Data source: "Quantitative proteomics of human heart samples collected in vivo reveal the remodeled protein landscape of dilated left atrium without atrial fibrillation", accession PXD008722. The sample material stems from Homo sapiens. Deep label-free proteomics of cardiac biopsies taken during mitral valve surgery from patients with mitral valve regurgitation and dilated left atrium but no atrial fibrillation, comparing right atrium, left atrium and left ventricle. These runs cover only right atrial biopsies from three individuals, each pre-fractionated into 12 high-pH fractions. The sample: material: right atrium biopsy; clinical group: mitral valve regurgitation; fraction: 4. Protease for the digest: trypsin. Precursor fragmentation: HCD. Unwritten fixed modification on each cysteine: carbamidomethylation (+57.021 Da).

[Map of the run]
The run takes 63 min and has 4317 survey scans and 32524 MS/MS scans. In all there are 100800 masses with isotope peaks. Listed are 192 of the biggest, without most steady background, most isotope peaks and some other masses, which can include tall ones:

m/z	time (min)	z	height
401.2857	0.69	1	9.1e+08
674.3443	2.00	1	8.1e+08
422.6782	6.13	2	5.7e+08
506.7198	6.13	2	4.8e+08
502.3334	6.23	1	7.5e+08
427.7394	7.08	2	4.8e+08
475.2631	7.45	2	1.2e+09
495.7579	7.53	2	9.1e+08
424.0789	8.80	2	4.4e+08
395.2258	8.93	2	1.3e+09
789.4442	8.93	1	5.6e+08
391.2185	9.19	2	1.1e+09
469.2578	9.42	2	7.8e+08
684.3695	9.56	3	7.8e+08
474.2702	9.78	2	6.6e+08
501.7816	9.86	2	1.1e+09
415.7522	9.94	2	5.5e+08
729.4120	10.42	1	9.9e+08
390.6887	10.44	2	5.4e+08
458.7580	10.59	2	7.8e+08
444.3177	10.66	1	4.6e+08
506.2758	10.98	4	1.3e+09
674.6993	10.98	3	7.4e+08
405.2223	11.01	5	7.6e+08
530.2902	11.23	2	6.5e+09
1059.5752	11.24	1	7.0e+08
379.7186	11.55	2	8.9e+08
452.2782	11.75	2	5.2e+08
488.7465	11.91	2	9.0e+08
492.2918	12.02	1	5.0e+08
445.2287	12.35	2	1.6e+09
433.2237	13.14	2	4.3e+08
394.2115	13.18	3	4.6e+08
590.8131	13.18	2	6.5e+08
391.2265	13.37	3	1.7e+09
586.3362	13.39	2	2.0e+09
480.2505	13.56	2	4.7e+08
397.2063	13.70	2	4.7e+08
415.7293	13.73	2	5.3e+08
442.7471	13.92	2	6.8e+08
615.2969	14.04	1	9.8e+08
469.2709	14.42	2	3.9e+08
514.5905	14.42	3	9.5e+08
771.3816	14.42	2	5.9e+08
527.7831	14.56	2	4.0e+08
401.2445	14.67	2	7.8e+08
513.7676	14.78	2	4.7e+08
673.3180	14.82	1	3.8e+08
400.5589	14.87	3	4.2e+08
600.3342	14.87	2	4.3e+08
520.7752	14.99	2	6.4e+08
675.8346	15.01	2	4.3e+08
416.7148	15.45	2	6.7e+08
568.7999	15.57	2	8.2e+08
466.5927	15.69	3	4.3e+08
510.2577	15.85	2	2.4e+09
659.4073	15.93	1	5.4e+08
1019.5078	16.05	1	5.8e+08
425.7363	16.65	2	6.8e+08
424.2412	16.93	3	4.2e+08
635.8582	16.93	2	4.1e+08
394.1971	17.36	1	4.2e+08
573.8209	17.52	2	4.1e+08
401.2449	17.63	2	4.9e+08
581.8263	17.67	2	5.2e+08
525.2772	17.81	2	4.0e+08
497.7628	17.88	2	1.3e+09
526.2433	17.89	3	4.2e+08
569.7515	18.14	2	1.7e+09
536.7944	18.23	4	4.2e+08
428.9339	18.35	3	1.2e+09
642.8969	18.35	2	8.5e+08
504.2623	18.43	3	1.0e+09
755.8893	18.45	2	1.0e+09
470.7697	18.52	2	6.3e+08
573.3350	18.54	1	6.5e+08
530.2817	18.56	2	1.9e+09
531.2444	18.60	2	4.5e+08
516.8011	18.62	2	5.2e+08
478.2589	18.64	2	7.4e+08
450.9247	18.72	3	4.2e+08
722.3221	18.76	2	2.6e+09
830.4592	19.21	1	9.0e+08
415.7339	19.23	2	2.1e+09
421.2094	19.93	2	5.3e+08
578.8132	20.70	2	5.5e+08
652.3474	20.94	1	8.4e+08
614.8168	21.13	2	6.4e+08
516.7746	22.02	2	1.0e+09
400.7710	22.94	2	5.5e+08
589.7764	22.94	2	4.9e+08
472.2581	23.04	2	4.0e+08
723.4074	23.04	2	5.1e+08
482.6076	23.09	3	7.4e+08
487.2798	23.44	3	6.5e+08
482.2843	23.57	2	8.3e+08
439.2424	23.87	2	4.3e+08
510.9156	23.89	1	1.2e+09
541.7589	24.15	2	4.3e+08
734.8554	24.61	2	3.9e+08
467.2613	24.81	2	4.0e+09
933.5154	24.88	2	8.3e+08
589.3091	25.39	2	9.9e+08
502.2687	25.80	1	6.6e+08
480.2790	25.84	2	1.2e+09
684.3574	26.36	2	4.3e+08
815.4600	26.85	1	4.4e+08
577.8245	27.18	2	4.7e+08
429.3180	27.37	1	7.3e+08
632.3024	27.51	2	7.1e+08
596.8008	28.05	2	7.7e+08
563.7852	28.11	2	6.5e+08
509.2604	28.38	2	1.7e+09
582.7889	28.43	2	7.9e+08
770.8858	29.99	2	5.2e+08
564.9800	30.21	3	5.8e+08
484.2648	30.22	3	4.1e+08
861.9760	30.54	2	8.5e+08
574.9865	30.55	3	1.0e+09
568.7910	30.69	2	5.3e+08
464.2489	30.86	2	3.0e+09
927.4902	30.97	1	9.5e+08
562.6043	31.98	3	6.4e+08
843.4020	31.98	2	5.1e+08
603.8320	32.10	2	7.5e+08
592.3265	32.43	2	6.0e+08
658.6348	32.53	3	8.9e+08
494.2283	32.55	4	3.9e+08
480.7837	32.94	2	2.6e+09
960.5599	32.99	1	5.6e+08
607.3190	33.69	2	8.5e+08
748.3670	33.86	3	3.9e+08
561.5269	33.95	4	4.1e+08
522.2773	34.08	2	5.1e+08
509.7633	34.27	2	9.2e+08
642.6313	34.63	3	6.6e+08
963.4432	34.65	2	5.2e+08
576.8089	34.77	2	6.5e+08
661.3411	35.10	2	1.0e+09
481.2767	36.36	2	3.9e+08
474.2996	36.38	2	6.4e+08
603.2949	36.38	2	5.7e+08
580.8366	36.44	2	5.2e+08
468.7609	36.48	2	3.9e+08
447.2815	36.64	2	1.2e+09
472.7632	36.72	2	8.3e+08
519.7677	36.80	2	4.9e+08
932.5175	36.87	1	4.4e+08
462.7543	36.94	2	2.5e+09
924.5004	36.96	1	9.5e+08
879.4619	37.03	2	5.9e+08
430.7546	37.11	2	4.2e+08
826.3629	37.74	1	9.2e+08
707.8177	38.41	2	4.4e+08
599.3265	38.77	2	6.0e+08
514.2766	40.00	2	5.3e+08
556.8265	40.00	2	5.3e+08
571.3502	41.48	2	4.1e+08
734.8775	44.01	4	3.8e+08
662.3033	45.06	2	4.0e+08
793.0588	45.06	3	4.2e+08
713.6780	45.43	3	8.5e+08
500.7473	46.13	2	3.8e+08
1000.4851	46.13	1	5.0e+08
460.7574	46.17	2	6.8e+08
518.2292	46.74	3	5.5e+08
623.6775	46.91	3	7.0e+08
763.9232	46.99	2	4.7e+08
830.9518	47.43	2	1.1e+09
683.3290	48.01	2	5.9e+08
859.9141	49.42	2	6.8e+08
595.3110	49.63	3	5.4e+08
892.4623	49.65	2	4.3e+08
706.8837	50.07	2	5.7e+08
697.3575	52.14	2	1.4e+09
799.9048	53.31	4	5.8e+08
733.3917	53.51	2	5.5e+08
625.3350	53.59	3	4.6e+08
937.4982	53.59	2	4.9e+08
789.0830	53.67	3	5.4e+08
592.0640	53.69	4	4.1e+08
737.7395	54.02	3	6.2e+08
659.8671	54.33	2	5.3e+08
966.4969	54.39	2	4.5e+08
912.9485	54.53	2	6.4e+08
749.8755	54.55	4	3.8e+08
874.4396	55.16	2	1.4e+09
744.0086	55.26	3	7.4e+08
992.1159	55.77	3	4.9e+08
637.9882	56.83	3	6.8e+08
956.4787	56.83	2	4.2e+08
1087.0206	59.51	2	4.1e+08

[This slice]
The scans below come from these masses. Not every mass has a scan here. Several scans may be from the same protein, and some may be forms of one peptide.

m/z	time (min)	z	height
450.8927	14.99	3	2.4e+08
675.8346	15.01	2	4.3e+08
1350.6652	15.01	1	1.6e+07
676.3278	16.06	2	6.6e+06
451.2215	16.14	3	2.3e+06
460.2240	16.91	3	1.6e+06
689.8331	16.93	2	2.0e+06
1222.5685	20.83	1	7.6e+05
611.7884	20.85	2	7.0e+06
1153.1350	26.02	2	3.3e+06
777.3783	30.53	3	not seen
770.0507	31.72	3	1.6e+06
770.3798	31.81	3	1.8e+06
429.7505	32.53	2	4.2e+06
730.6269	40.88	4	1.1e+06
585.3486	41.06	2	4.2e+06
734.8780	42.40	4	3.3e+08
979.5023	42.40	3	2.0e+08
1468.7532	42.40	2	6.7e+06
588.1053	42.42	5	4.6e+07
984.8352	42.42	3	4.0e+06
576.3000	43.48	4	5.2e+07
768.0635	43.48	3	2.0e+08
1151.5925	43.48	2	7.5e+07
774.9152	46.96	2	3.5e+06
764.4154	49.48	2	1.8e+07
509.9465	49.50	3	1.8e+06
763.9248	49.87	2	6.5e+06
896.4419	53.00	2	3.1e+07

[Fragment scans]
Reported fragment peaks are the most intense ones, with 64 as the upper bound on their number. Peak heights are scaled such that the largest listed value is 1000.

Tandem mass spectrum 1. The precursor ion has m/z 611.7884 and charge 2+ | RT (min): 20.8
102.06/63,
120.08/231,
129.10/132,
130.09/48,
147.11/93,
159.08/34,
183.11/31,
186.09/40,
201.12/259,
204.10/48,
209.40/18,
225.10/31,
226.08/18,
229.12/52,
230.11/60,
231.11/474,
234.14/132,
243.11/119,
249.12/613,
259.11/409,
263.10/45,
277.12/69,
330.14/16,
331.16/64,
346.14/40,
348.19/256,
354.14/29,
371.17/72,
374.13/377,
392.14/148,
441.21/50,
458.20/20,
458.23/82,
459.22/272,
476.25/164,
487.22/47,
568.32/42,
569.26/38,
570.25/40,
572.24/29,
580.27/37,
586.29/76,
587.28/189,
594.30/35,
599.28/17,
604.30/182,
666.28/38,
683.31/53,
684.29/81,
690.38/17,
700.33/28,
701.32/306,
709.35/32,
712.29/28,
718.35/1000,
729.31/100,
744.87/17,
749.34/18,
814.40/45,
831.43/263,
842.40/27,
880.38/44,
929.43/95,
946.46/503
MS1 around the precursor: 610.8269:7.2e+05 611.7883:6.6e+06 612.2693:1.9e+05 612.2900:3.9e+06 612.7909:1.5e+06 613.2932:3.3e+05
Annotated peaks: 147.11 -> y1 | 234.14 -> y2 | 348.19 -> y3 | 476.25 -> y4 | 604.30 -> y5 | 718.35 -> y6 | 831.43 -> y7 | 946.46 -> y8 | 277.12 -> b2 | 392.14 -> b3 | 129.10 -> y1-H2O | 130.09 -> y1-NH3 | 331.16 -> y3-NH3 | 458.23 -> y4-H2O | 459.22 -> y4-NH3 | 586.29 -> y5-H2O | 587.28 -> y5-NH3 | 700.33 -> y6-H2O | 701.32 -> y6-NH3 | 814.40 -> y7-NH3 | 929.43 -> y8-NH3 | 259.11 -> b2-H2O | 374.13 -> b3-H2O | 487.22 -> b4-H2O | 729.31 -> b6-H2O | 102.06 -> a1 | 249.12 -> a2 | 201.12 -> internal DI-CO | 229.12 -> internal DI | 243.11 -> internal NQ | 263.10 -> internal FD | 330.14 -> internal QNS | 371.17 -> internal NQQ | 458.20 -> internal QQNS | 120.08 -> imm(F)
Proposed sequence: EFDINQQNSK - secure, 99%
Protein: Myosin-6 (MYH6, P13533)

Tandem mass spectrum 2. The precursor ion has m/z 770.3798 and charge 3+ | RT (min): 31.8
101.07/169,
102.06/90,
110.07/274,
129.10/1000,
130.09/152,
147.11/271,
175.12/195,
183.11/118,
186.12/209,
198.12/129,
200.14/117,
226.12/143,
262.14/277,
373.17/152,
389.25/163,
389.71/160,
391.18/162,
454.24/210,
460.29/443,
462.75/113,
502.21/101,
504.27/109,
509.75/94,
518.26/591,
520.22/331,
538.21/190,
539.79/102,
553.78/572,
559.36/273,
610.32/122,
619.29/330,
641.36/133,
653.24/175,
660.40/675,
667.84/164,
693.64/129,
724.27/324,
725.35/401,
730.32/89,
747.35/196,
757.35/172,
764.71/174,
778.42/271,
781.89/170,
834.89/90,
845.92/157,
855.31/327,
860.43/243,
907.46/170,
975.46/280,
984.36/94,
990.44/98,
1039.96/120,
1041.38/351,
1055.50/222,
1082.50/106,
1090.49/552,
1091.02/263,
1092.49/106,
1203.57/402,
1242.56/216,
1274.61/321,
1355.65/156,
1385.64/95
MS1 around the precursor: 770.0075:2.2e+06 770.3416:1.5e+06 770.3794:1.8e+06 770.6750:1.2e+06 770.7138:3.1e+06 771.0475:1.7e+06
Annotated peaks: 147.11 -> y1 | 262.14 -> y2 | 391.18 -> y3 | 520.22 -> y4 | 619.29 -> y5 | 747.35 -> y6 | 860.43 -> y7 | 975.46 -> y8 | 1090.49 -> y9 | 1203.57 -> y10 | 1274.61 -> y11 | 834.89 -> y14²⁺ | 1055.50 -> y18²⁺ | 1091.02 -> y19²⁺ | 200.14 -> b2 | 641.36 -> b6 | 778.42 -> b7 | 389.71 -> b7²⁺ | 907.46 -> b8 | 454.24 -> b8²⁺ | 518.26 -> b9²⁺ | 553.78 -> b10²⁺ | 610.32 -> b11²⁺ | 667.84 -> b12²⁺ | 725.35 -> b13²⁺ | 781.89 -> b14²⁺ | 845.92 -> b15²⁺ | 129.10 -> y1-H2O | 130.09 -> y1-NH3 | 373.17 -> y3-H2O | 502.21 -> y4-H2O | 730.32 -> y6-NH3 | 1385.64 -> y12-NH3 | 757.35 -> y13-H2O²⁺ | 990.44 -> y17-NH3²⁺ | 1082.50 -> y19-NH3²⁺ | 183.11 -> b2-NH3 | 509.75 -> b9-NH3²⁺ | 764.71 -> prec-NH3³⁺ | 101.07 -> imm(Q) | 102.06 -> imm(E) | 110.07 -> imm(H)
Proposed sequence: KALQEAHQ[+0.9840]QALDDLQVEEDK - secure, 99%
Protein: Myosin-6 (MYH6, P13533)

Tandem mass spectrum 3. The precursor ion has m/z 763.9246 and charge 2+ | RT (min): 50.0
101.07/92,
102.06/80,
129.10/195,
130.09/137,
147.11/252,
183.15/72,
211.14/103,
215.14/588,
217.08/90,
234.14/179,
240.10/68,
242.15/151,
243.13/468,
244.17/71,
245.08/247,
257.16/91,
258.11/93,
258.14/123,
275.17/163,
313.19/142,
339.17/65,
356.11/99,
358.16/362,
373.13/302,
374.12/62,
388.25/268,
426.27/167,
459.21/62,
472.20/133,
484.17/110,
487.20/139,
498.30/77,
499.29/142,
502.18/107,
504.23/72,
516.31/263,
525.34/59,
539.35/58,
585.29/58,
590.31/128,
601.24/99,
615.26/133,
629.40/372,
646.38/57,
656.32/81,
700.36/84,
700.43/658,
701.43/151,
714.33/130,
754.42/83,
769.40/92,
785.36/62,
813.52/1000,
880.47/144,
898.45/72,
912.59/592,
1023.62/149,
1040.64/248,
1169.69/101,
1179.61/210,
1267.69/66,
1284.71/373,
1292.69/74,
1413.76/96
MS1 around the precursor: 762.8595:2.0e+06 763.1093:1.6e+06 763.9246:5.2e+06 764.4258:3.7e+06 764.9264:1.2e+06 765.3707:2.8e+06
Annotated peaks: 147.11 -> y1 | 275.17 -> y2 | 388.25 -> y3 | 516.31 -> y4 | 629.40 -> y5 | 700.43 -> y6 | 813.52 -> y7 | 912.59 -> y8 | 1040.64 -> y9 | 1169.69 -> y10 | 1284.71 -> y11 | 1413.76 -> y12 | 243.13 -> b2 | 358.16 -> b3 | 487.20 -> b4 | 615.26 -> b5 | 714.33 -> b6 | 898.45 -> b8 | 129.10 -> y1-H2O | 130.09 -> y1-NH3 | 257.16 -> y2-H2O | 258.14 -> y2-NH3 | 498.30 -> y4-H2O | 499.29 -> y4-NH3 | 1023.62 -> y9-NH3 | 1267.69 -> y11-NH3 | 215.14 -> a2 | 459.21 -> a4 | 217.08 -> internal ED-CO | 240.10 -> internal EQ-H2O | 242.15 -> internal LQ | 245.08 -> internal ED | 258.11 -> internal EQ | 313.19 -> internal ALQ | 356.11 -> internal EDE-H2O | 373.13 -> internal DEQ | 374.12 -> internal EDE | 426.27 -> internal LALQ | 472.20 -> internal DEQV | 502.18 -> internal EDEQ | 101.07 -> imm(Q) | 102.06 -> imm(E)
Proposed sequence: IEDEQVLALQLQK - secure, 99%
Protein: Myosin-6 (MYH6, P13533)

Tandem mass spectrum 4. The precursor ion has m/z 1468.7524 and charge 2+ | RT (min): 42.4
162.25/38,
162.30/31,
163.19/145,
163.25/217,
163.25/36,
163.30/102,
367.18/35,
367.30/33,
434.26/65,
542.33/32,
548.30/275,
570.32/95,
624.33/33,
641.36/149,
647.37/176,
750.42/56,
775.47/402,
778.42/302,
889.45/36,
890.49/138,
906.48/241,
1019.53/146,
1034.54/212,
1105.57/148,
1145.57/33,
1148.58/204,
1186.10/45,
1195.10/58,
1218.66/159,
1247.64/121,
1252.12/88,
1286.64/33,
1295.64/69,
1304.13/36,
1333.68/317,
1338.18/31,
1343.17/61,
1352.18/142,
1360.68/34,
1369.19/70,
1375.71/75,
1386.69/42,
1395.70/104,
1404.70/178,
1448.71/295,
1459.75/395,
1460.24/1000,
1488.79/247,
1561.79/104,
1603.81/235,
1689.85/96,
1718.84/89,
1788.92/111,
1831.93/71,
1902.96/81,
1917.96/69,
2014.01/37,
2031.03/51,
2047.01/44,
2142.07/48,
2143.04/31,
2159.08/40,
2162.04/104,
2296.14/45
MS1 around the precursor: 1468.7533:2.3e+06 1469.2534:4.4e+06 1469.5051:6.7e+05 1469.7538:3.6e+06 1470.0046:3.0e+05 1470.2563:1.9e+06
Against scan 2, the neutral mass is about 627.37 Da heavier. The peaks in common include that scan's b6 and b7. Shifted by that mass, divided by the ion's charge: that scan's y18²⁺ to 1369.19 (y24²⁺ here), y19²⁺ to 1404.70 (y25²⁺ here).
Annotated peaks: 434.26 -> y4 | 548.30 -> y5 | 647.37 -> y6 | 775.47 -> y7 | 890.49 -> y8 | 1019.53 -> y9 | 1148.58 -> y10 | 1247.64 -> y11 | 1375.71 -> y12 | 1488.79 -> y13 | 1603.81 -> y14 | 1718.84 -> y15 | 1831.93 -> y16 | 1902.96 -> y17 | 2031.03 -> y18 | 2159.08 -> y19 | 2296.14 -> y20 | 1369.19 -> y24²⁺ | 1404.70 -> y25²⁺ | 570.32 -> b5 | 641.36 -> b6 | 778.42 -> b7 | 906.48 -> b8 | 1034.54 -> b9 | 1105.57 -> b10 | 1218.66 -> b11 | 1333.68 -> b12 | 1448.71 -> b13 | 1561.79 -> b14 | 1689.85 -> b15 | 1788.92 -> b16 | 1917.96 -> b17 | 2047.01 -> b18 | 2162.04 -> b19 | 1145.57 -> b20²⁺ | 1195.10 -> b21²⁺ | 1252.12 -> b22²⁺ | 1295.64 -> b23²⁺ | 1352.18 -> b24²⁺ | 1395.70 -> b25²⁺ | 2014.01 -> y18-NH3 | 2142.07 -> y19-NH3 | 1304.13 -> y23-NH3²⁺ | 1360.68 -> y24-NH3²⁺ | 624.33 -> b6-NH3 | 889.45 -> b8-NH3 | 1186.10 -> b21-H2O²⁺ | 1286.64 -> b23-H2O²⁺ | 1343.17 -> b24-H2O²⁺ | 1386.69 -> b25-H2O²⁺ | 542.33 -> a5 | 750.42 -> a7 | 1459.75 -> prec-H2O²⁺ | 1460.24 -> prec-NH3²⁺
Proposed sequence: KALQEAHQQALDDLQVEEDKVNSLSK - secure, 99%
Protein: Myosin-6 (MYH6, P13533)

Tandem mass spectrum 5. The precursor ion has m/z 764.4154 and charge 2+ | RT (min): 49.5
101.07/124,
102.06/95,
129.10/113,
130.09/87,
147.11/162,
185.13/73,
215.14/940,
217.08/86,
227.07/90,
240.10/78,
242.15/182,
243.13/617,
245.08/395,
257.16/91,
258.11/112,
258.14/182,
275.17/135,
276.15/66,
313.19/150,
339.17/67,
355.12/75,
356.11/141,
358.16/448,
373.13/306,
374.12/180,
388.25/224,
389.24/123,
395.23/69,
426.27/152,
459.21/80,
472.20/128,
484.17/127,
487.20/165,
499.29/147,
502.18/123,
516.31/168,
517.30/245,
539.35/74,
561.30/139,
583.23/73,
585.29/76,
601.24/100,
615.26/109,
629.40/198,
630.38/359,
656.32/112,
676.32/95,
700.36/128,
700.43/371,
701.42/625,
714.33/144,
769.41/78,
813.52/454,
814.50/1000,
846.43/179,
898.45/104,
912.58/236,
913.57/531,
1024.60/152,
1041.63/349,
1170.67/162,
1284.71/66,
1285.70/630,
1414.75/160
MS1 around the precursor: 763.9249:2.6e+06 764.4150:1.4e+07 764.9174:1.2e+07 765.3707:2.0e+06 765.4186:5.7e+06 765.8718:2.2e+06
Compared with scan 3, the neutral mass is about 0.98 Da heavier. Shared peaks include scan 3's b3, b4, b5, b6, b8, y1, y2 and y3. Moved by the same mass: scan 3's y4 to 517.30, y5 to 630.38, y6 to 701.42, y7 to 814.50, y8 to 913.57.
Annotated peaks: 147.11 -> y1 | 275.17 -> y2 | 388.25 -> y3 | 517.30 -> y4 | 630.38 -> y5 | 701.42 -> y6 | 814.50 -> y7 | 913.57 -> y8 | 1041.63 -> y9 | 1170.67 -> y10 | 1285.70 -> y11 | 1414.75 -> y12 | 243.13 -> b2 | 358.16 -> b3 | 487.20 -> b4 | 615.26 -> b5 | 714.33 -> b6 | 898.45 -> b8 | 129.10 -> y1-H2O | 130.09 -> y1-NH3 | 257.16 -> y2-H2O | 258.14 -> y2-NH3 | 499.29 -> y4-H2O | 1024.60 -> y9-NH3 | 215.14 -> a2 | 459.21 -> a4 | 185.13 -> internal LA | 217.08 -> internal ED-CO | 227.07 -> internal ED-H2O | 240.10 -> internal EQ-H2O | 242.15 -> internal LQ | 245.08 -> internal ED | 258.11 -> internal EQ | 355.12 -> internal DEQ-H2O | 356.11 -> internal EDE-H2O | 373.13 -> internal DEQ | 374.12 -> internal EDE | 472.20 -> internal DEQV | 502.18 -> internal EDEQ | 101.07 -> imm(Q) | 102.06 -> imm(E)
Proposed sequence: IEDEQVLALQ[+0.9840]LQK - probable, 90%
Protein: Myosin-6 (MYH6, P13533)

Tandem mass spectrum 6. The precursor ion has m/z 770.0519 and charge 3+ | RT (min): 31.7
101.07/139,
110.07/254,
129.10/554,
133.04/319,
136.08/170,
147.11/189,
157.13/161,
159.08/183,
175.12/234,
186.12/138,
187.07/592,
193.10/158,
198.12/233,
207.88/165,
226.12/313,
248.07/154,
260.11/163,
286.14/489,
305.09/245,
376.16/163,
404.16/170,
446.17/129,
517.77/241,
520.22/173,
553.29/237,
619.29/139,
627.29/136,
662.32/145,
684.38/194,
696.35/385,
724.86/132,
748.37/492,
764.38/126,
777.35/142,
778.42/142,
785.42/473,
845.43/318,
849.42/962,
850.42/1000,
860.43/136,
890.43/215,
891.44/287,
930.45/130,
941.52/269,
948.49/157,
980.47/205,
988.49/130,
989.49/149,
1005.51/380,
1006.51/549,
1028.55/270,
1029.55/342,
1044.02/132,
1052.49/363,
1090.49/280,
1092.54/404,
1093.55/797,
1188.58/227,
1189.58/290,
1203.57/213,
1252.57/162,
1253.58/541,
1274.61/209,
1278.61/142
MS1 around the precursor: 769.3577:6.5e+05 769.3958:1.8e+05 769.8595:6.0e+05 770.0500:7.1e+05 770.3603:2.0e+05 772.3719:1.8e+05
Against scan 2, the neutral mass is about 0.98 Da lighter. The peaks in common include that scan's b7, y1, y4, y5, y7, y9, y10 and y11. Moved by the same mass, divided by the ion's charge: scan 2's b9²⁺ to 517.77, b10²⁺ to 553.29, b13²⁺ to 724.86, b15²⁺ to 845.43.
Annotated peaks: 147.11 -> y1 | 520.22 -> y4 | 619.29 -> y5 | 860.43 -> y7 | 1090.49 -> y9 | 1203.57 -> y10 | 1274.61 -> y11 | 778.42 -> b7 | 517.77 -> b9²⁺ | 553.29 -> b10²⁺ | 724.86 -> b13²⁺ | 845.43 -> b15²⁺ | 129.10 -> y1-H2O | 764.38 -> prec-NH3³⁺ | 101.07 -> imm(Q) | 110.07 -> imm(H)
Proposed sequence: KALQEAHQQALDDLQVEEDK - probable, 90%
Protein: Myosin-6 (MYH6, P13533)

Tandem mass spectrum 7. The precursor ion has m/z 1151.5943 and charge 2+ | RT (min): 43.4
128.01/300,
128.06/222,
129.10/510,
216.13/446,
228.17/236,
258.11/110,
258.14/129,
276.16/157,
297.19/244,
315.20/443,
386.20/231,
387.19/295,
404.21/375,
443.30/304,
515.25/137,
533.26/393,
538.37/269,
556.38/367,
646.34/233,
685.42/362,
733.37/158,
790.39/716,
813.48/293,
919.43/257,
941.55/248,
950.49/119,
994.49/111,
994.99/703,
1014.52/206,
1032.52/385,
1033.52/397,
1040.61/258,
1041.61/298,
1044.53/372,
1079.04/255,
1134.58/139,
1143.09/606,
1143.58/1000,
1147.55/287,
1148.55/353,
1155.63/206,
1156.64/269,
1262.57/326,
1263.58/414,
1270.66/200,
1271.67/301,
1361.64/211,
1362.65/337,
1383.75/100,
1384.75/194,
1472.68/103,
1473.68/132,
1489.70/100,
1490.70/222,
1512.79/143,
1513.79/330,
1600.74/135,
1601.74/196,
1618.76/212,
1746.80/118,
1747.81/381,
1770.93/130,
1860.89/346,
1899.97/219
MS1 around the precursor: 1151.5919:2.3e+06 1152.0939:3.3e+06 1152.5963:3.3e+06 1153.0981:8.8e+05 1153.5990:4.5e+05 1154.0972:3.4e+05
Annotated peaks: 276.16 -> y2 | 404.21 -> y3 | 533.26 -> y4 | 646.34 -> y5 | 733.37 -> y6 | 790.39 -> y7 | 919.43 -> y8 | 1032.52 -> y9 | 1147.55 -> y10 | 1262.57 -> y11 | 1361.64 -> y12 | 1489.70 -> y13 | 1746.80 -> y15 | 994.49 -> y17²⁺ | 216.13 -> b2 | 315.20 -> b3 | 443.30 -> b4 | 556.38 -> b5 | 685.42 -> b6 | 813.48 -> b7 | 941.55 -> b8 | 1040.61 -> b9 | 1155.63 -> b10 | 1270.66 -> b11 | 1383.75 -> b12 | 1512.79 -> b13 | 129.10 -> y1-H2O | 258.14 -> y2-H2O | 386.20 -> y3-H2O | 387.19 -> y3-NH3 | 515.25 -> y4-H2O | 1014.52 -> y9-H2O | 1472.68 -> y13-NH3 | 1600.74 -> y14-NH3 | 297.19 -> b3-H2O | 538.37 -> b5-H2O | 1143.09 -> prec-NH3²⁺ | 228.17 -> internal KV | 258.11 -> internal EQ | 1033.52 -> y9 13C | 1041.61 -> b9 13C | 1143.58 -> prec-NH3²⁺ 13C | 1148.55 -> y10 13C | 1156.64 -> b10 13C | 1263.58 -> y11 13C | 1271.67 -> b11 13C | 1362.65 -> y12 13C | 1473.68 -> y13-NH3 13C | 1601.74 -> y14-NH3 13C
Proposed sequence: SKVKLEQQVDDLEGSLEQEK - secure, 99%
Protein: Myosin-6 (MYH6, P13533)

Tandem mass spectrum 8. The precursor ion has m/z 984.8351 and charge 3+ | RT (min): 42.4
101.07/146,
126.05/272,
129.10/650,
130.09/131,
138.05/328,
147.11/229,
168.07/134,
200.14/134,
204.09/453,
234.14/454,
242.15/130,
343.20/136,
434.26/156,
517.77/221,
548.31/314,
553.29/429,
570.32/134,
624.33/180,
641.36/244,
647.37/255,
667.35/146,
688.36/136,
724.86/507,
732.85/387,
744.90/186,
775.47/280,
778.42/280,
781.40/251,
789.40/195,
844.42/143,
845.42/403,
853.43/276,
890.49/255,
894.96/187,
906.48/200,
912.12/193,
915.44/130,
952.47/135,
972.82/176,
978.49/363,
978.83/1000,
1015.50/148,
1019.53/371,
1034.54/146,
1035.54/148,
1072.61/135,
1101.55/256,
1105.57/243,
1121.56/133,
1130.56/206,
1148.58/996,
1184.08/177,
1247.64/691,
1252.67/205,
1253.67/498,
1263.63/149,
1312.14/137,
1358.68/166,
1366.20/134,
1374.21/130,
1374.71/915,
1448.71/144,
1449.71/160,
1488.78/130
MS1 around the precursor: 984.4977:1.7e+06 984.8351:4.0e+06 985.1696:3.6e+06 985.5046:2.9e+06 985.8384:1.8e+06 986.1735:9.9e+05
Annotated peaks: no ion series assigned
Proposed sequence: unidentified

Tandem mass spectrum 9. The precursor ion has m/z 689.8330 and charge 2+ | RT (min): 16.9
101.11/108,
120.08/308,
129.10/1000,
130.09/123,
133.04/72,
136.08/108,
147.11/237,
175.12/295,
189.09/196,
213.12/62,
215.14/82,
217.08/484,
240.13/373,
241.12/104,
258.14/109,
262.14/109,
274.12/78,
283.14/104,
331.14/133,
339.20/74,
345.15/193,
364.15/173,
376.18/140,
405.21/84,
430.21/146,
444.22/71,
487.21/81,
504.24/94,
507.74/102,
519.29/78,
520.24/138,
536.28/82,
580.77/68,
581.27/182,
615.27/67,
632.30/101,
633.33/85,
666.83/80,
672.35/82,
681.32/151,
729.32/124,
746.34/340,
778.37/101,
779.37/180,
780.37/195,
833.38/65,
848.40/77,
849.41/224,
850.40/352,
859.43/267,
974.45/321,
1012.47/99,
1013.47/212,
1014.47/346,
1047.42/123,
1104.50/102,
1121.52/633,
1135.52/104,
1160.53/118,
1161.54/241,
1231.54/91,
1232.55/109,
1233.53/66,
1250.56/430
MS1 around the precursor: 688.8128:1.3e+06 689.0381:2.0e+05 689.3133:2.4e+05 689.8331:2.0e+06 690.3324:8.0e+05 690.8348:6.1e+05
Annotated peaks: 147.11 -> y1 | 262.14 -> y2 | 376.18 -> y3 | 504.24 -> y4 | 632.30 -> y5 | 746.34 -> y6 | 859.43 -> y7 | 974.45 -> y8 | 1121.52 -> y9 | 1250.56 -> y10 | 258.14 -> b2 | 405.21 -> b3 | 520.24 -> b4 | 633.33 -> b5 | 1232.55 -> b10 | 129.10 -> y1-H2O | 130.09 -> y1-NH3 | 487.21 -> y4-NH3 | 615.27 -> y5-NH3 | 729.32 -> y6-NH3 | 1104.50 -> y9-NH3 | 1233.53 -> y10-NH3 | 240.13 -> b2-H2O | 241.12 -> b2-NH3 | 101.11 -> a1 | 681.32 -> prec-NH3²⁺ | 120.08 -> imm(F)
Proposed sequence: KEFDINQQNS[+27.9949]K - probable, 90%
Protein: Myosin-6 (MYH6, P13533)

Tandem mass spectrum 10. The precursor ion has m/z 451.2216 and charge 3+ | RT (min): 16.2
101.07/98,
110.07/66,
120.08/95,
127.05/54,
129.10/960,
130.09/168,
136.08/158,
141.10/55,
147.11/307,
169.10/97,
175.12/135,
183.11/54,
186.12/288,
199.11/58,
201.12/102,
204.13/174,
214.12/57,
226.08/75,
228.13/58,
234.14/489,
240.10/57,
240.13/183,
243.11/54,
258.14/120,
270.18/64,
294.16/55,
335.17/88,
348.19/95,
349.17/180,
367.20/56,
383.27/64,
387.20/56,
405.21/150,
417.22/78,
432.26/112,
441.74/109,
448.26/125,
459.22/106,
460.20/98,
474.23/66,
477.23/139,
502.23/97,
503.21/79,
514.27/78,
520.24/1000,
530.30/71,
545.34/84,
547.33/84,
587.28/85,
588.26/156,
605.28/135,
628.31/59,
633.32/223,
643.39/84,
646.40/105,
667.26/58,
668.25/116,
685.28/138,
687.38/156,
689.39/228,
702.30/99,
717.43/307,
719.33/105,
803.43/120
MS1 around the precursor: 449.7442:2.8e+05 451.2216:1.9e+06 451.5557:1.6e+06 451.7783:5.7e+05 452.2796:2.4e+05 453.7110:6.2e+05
Relative to scan 9, this peptide measures about 27.01 Da lighter. Recurring here: that scan's b2, b3, b4, b5 and y1. Moved by the same mass: scan 9's y3 to 349.17, y4 to 477.23, y5 to 605.28, y6 to 719.33.
Annotated peaks: 147.11 -> y1 | 234.14 -> y2 | 349.17 -> y3 | 477.23 -> y4 | 605.28 -> y5 | 719.33 -> y6 | 258.14 -> b2 | 405.21 -> b3 | 520.24 -> b4 | 633.32 -> b5 | 129.10 -> y1-H2O | 130.09 -> y1-NH3 | 459.22 -> y4-H2O | 460.20 -> y4-NH3 | 587.28 -> y5-H2O | 588.26 -> y5-NH3 | 702.30 -> y6-NH3 | 240.13 -> b2-H2O | 387.20 -> b3-H2O | 502.23 -> b4-H2O | 503.21 -> b4-NH3 | 228.13 -> internal IN | 243.11 -> internal NQ | 101.07 -> imm(Q) | 120.08 -> imm(F)
Proposed sequence: KEFDINQQN[+0.9840]SK - probable, 90%; KEFDINQQ[+0.9840]NSK - outside chance, 5%
These differ only in where the modification sits.
Protein: Myosin-6 (MYH6, P13533)

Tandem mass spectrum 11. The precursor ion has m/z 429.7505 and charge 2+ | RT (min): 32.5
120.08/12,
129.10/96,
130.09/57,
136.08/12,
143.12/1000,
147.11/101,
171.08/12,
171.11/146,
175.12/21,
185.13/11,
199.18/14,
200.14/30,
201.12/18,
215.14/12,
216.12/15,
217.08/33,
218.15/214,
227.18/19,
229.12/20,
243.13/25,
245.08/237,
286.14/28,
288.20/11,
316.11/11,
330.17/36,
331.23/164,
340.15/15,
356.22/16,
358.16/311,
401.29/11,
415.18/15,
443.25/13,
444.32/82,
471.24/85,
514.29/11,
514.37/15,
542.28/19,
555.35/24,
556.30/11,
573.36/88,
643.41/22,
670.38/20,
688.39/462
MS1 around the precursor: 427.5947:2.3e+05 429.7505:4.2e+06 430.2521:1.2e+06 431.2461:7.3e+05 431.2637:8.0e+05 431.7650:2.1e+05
Annotated peaks: 147.11 -> y1 | 218.15 -> y2 | 331.23 -> y3 | 444.32 -> y4 | 573.36 -> y5 | 688.39 -> y6 | 171.11 -> b2 | 286.14 -> b3 | 415.18 -> b4 | 129.10 -> y1-H2O | 130.09 -> y1-NH3 | 200.14 -> y2-H2O | 201.12 -> y2-NH3 | 555.35 -> y5-H2O | 670.38 -> y6-H2O | 143.12 -> a2 | 185.13 -> internal IA | 199.18 -> internal II-CO | 215.14 -> internal EI-CO | 217.08 -> internal DE-CO | 227.18 -> internal II | 229.12 -> internal LD | 243.13 -> internal EI | 245.08 -> internal DE | 340.15 -> internal LDE-H2O | 356.22 -> internal EII | 358.16 -> internal LDE | 471.24 -> internal LDEI
Proposed sequence: GLDEIIAK - secure, 99%
Protein: Myosin-6 (MYH6, P13533) (or a close relative)

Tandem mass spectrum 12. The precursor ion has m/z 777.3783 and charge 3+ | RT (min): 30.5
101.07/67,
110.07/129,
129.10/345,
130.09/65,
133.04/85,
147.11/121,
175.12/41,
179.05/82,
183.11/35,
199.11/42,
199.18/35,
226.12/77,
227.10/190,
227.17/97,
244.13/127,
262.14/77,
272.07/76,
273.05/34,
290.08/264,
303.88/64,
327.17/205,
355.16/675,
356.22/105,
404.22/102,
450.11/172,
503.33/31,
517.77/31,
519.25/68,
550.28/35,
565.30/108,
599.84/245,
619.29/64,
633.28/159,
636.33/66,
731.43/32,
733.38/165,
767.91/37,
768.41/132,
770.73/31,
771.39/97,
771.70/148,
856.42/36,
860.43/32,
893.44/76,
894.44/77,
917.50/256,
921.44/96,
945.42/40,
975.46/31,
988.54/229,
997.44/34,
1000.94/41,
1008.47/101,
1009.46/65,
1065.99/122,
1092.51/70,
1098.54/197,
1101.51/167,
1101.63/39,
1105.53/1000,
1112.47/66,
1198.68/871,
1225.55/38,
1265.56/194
Compared with scan 6, this peptide measures about 21.98 Da heavier. Shared peaks include scan 6's b9²⁺, y1, y5 and y7. Moved by the same mass, divided by the ion's charge: scan 6's b15²⁺ to 856.42, y9 to 1112.47, y10 to 1225.55.
Annotated peaks: 147.11 -> y1 | 262.14 -> y2 | 619.29 -> y5 | 860.43 -> y7 | 975.46 -> y8 | 1112.47 -> y9 | 1225.55 -> y10 | 945.42 -> y16²⁺ | 1009.46 -> y17²⁺ | 1065.99 -> y18²⁺ | 1101.51 -> y19²⁺ | 517.77 -> b9²⁺ | 856.42 -> b15²⁺ | 1092.51 -> b19²⁺ | 129.10 -> y1-H2O | 130.09 -> y1-NH3 | 244.13 -> y2-H2O | 1000.94 -> y17-NH3²⁺ | 183.11 -> b2-NH3 | 771.70 -> prec-NH3³⁺ | 101.07 -> imm(Q) | 110.07 -> imm(H)
Proposed sequence: KALQEAHQQALDDLQVEEDK with a sodium ion in place of a proton (+21.982 Da) (unlocalised) - probable, 90%
Protein: Myosin-6 (MYH6, P13533)

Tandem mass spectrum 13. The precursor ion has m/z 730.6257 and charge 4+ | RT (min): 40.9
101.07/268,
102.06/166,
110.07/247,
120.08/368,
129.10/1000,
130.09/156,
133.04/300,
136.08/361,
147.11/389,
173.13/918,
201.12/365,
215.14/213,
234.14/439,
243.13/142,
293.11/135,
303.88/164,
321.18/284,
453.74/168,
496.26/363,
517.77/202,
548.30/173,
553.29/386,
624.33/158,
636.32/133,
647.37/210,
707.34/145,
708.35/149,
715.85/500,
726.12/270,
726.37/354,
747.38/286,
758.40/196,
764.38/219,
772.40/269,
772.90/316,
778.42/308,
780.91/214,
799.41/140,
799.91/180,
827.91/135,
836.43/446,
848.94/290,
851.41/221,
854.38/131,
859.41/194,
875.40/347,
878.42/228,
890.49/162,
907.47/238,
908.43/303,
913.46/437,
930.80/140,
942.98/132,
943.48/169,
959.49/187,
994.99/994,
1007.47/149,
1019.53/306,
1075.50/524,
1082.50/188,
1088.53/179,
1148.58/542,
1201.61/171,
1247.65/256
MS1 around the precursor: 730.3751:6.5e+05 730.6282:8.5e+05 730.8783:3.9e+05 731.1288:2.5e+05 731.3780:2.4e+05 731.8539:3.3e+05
Annotated peaks: no ion series assigned
Proposed sequence: unidentified

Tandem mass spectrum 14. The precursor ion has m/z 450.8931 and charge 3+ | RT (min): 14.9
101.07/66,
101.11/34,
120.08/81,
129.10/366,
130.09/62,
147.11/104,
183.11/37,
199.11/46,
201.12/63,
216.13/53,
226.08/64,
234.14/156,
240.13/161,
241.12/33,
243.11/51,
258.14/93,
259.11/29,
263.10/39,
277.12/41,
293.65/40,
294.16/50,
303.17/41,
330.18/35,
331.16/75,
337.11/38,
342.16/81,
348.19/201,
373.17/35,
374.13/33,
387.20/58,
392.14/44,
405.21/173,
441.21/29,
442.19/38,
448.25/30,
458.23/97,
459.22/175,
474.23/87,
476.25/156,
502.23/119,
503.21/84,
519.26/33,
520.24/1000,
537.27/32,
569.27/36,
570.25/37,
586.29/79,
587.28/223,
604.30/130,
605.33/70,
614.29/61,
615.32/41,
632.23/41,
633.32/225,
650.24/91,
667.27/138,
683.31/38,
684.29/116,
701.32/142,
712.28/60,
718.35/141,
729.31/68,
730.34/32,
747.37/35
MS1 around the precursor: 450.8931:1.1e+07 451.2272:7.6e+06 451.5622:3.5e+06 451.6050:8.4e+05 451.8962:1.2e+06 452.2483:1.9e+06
Compared with scan 10, this peptide measures about 0.99 Da lighter. Shared peaks include scan 10's b2, b3, b4, b5, y1 and y2. Shifted by that mass: scan 10's y3 to 348.19, y4 to 476.25, y5 to 604.30, y6 to 718.35.
Annotated peaks: 147.11 -> y1 | 234.14 -> y2 | 348.19 -> y3 | 476.25 -> y4 | 604.30 -> y5 | 718.35 -> y6 | 258.14 -> b2 | 405.21 -> b3 | 520.24 -> b4 | 633.32 -> b5 | 747.37 -> b6 | 129.10 -> y1-H2O | 130.09 -> y1-NH3 | 216.13 -> y2-H2O | 330.18 -> y3-H2O | 331.16 -> y3-NH3 | 458.23 -> y4-H2O | 459.22 -> y4-NH3 | 586.29 -> y5-H2O | 587.28 -> y5-NH3 | 293.65 -> y5-H2O²⁺ | 701.32 -> y6-NH3 | 240.13 -> b2-H2O | 241.12 -> b2-NH3 | 387.20 -> b3-H2O | 502.23 -> b4-H2O | 503.21 -> b4-NH3 | 615.32 -> b5-H2O | 730.34 -> b6-NH3 | 101.11 -> a1 | 605.33 -> a5 | 243.11 -> internal NQ | 259.11 -> internal EF-H2O | 263.10 -> internal FD | 277.12 -> internal EF | 374.13 -> internal EFD-H2O | 392.14 -> internal EFD | 101.07 -> imm(Q) | 120.08 -> imm(F)
Proposed sequence: KEFDINQQNSK - secure, 99%
Protein: Myosin-6 (MYH6, P13533)

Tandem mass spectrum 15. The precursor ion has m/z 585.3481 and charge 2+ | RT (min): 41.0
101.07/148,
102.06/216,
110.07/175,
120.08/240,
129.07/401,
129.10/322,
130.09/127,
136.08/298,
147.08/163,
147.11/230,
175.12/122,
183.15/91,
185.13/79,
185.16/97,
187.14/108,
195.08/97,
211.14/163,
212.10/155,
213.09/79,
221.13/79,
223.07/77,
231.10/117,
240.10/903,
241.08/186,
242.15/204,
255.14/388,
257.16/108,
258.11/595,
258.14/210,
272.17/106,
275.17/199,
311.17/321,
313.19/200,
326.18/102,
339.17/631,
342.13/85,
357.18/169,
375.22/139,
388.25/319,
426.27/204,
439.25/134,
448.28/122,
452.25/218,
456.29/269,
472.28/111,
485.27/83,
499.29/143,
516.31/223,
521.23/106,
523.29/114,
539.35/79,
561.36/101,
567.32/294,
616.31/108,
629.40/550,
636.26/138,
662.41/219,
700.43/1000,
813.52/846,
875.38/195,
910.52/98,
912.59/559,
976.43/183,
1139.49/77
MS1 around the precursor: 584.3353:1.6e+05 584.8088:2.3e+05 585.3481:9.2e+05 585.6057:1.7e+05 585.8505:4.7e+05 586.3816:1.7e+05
Relative to scan 3, this peptide measures about 357.15 Da lighter. Recurring here: that scan's y1, y2, y3, y4, y5, y6, y7 and y8. Moved by the same mass: scan 3's b5 to 258.11 (b2 here), b6 to 357.18 (b3 here).
Annotated peaks: 147.11 -> y1 | 275.17 -> y2 | 388.25 -> y3 | 516.31 -> y4 | 629.40 -> y5 | 700.43 -> y6 | 813.52 -> y7 | 912.59 -> y8 | 258.11 -> b2 | 357.18 -> b3 | 129.10 -> y1-H2O | 130.09 -> y1-NH3 | 257.16 -> y2-H2O | 258.14 -> y2-NH3 | 499.29 -> y4-NH3 | 240.10 -> b2-H2O | 241.08 -> b2-NH3 | 339.17 -> b3-H2O | 452.25 -> b4-H2O | 523.29 -> b5-H2O | 102.06 -> a1 | 185.13 -> internal LA | 242.15 -> internal LQ | 313.19 -> internal ALQ | 426.27 -> internal LALQ | 101.07 -> imm(Q)
Proposed sequence: EQVLALQLQK - secure, 99%
Protein: Myosin-6 (MYH6, P13533)

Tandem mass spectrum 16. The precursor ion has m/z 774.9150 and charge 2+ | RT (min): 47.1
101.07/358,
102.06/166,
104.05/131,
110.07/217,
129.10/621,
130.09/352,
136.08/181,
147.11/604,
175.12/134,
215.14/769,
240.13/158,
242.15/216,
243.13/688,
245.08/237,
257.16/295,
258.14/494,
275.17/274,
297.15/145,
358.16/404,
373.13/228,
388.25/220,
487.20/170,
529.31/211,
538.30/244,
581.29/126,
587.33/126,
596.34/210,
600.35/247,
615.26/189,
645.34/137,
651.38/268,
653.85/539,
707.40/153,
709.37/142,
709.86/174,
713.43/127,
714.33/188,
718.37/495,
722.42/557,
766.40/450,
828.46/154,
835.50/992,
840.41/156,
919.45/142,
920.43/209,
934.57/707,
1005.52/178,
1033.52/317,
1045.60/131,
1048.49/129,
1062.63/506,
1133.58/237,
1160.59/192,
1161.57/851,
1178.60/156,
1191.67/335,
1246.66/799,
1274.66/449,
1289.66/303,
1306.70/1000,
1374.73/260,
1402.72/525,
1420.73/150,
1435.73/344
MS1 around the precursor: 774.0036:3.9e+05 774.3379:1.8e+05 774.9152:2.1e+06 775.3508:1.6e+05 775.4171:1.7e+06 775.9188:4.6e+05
Annotated peaks: no ion series assigned
Proposed sequence: not identified

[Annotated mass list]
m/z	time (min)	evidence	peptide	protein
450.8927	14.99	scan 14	KEFDINQQNSK	MYH6
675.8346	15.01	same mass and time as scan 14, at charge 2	KEFDINQQNSK	MYH6
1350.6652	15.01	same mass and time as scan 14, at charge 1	KEFDINQQNSK	MYH6
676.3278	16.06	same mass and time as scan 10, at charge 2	KEFDINQQN[+0.9840]SK (site uncertain)	MYH6
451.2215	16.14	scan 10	KEFDINQQN[+0.9840]SK (site uncertain)	MYH6
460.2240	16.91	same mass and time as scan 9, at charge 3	KEFDINQQNS[+27.9949]K	MYH6
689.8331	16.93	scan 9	KEFDINQQNS[+27.9949]K	MYH6
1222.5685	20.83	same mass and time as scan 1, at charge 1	EFDINQQNSK	MYH6
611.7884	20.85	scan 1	EFDINQQNSK	MYH6
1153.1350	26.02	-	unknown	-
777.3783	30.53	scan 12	KALQEAHQQALDDLQVEEDK with a sodium ion in place of a proton (+21.982 Da) (unlocalised)	MYH6
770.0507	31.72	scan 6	KALQEAHQQALDDLQVEEDK	MYH6
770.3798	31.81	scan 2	KALQEAHQ[+0.9840]QALDDLQVEEDK	MYH6
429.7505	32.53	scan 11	GLDEIIAK	MYH6 (or a close relative)
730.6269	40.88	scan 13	unknown	-
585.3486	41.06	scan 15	EQVLALQLQK	MYH6
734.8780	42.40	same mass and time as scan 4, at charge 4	KALQEAHQQALDDLQVEEDKVNSLSK	MYH6
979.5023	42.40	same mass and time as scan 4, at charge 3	KALQEAHQQALDDLQVEEDKVNSLSK	MYH6
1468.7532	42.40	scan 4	KALQEAHQQALDDLQVEEDKVNSLSK	MYH6
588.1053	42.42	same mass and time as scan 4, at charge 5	KALQEAHQQALDDLQVEEDKVNSLSK	MYH6
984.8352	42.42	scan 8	unknown	-
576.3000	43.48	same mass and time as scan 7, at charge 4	SKVKLEQQVDDLEGSLEQEK	MYH6
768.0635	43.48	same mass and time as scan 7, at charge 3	SKVKLEQQVDDLEGSLEQEK	MYH6
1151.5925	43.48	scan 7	SKVKLEQQVDDLEGSLEQEK	MYH6
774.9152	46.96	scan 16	unknown	-
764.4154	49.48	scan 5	IEDEQVLALQ[+0.9840]LQK	MYH6
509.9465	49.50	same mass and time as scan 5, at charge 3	IEDEQVLALQ[+0.9840]LQK	MYH6
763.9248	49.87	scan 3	IEDEQVLALQLQK	MYH6
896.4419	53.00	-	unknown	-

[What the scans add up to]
- Scans 1, 2, 3, 4, 5, 6, 7, 9, 10, 11, 12, 14 and 15: 8 peptides of Myosin-6 (MYH6, P13533). These scans cover residues 986-993, 999-1044 and 1085-1108 of its 1939 residues. 1 of the peptides could also come from a close relative.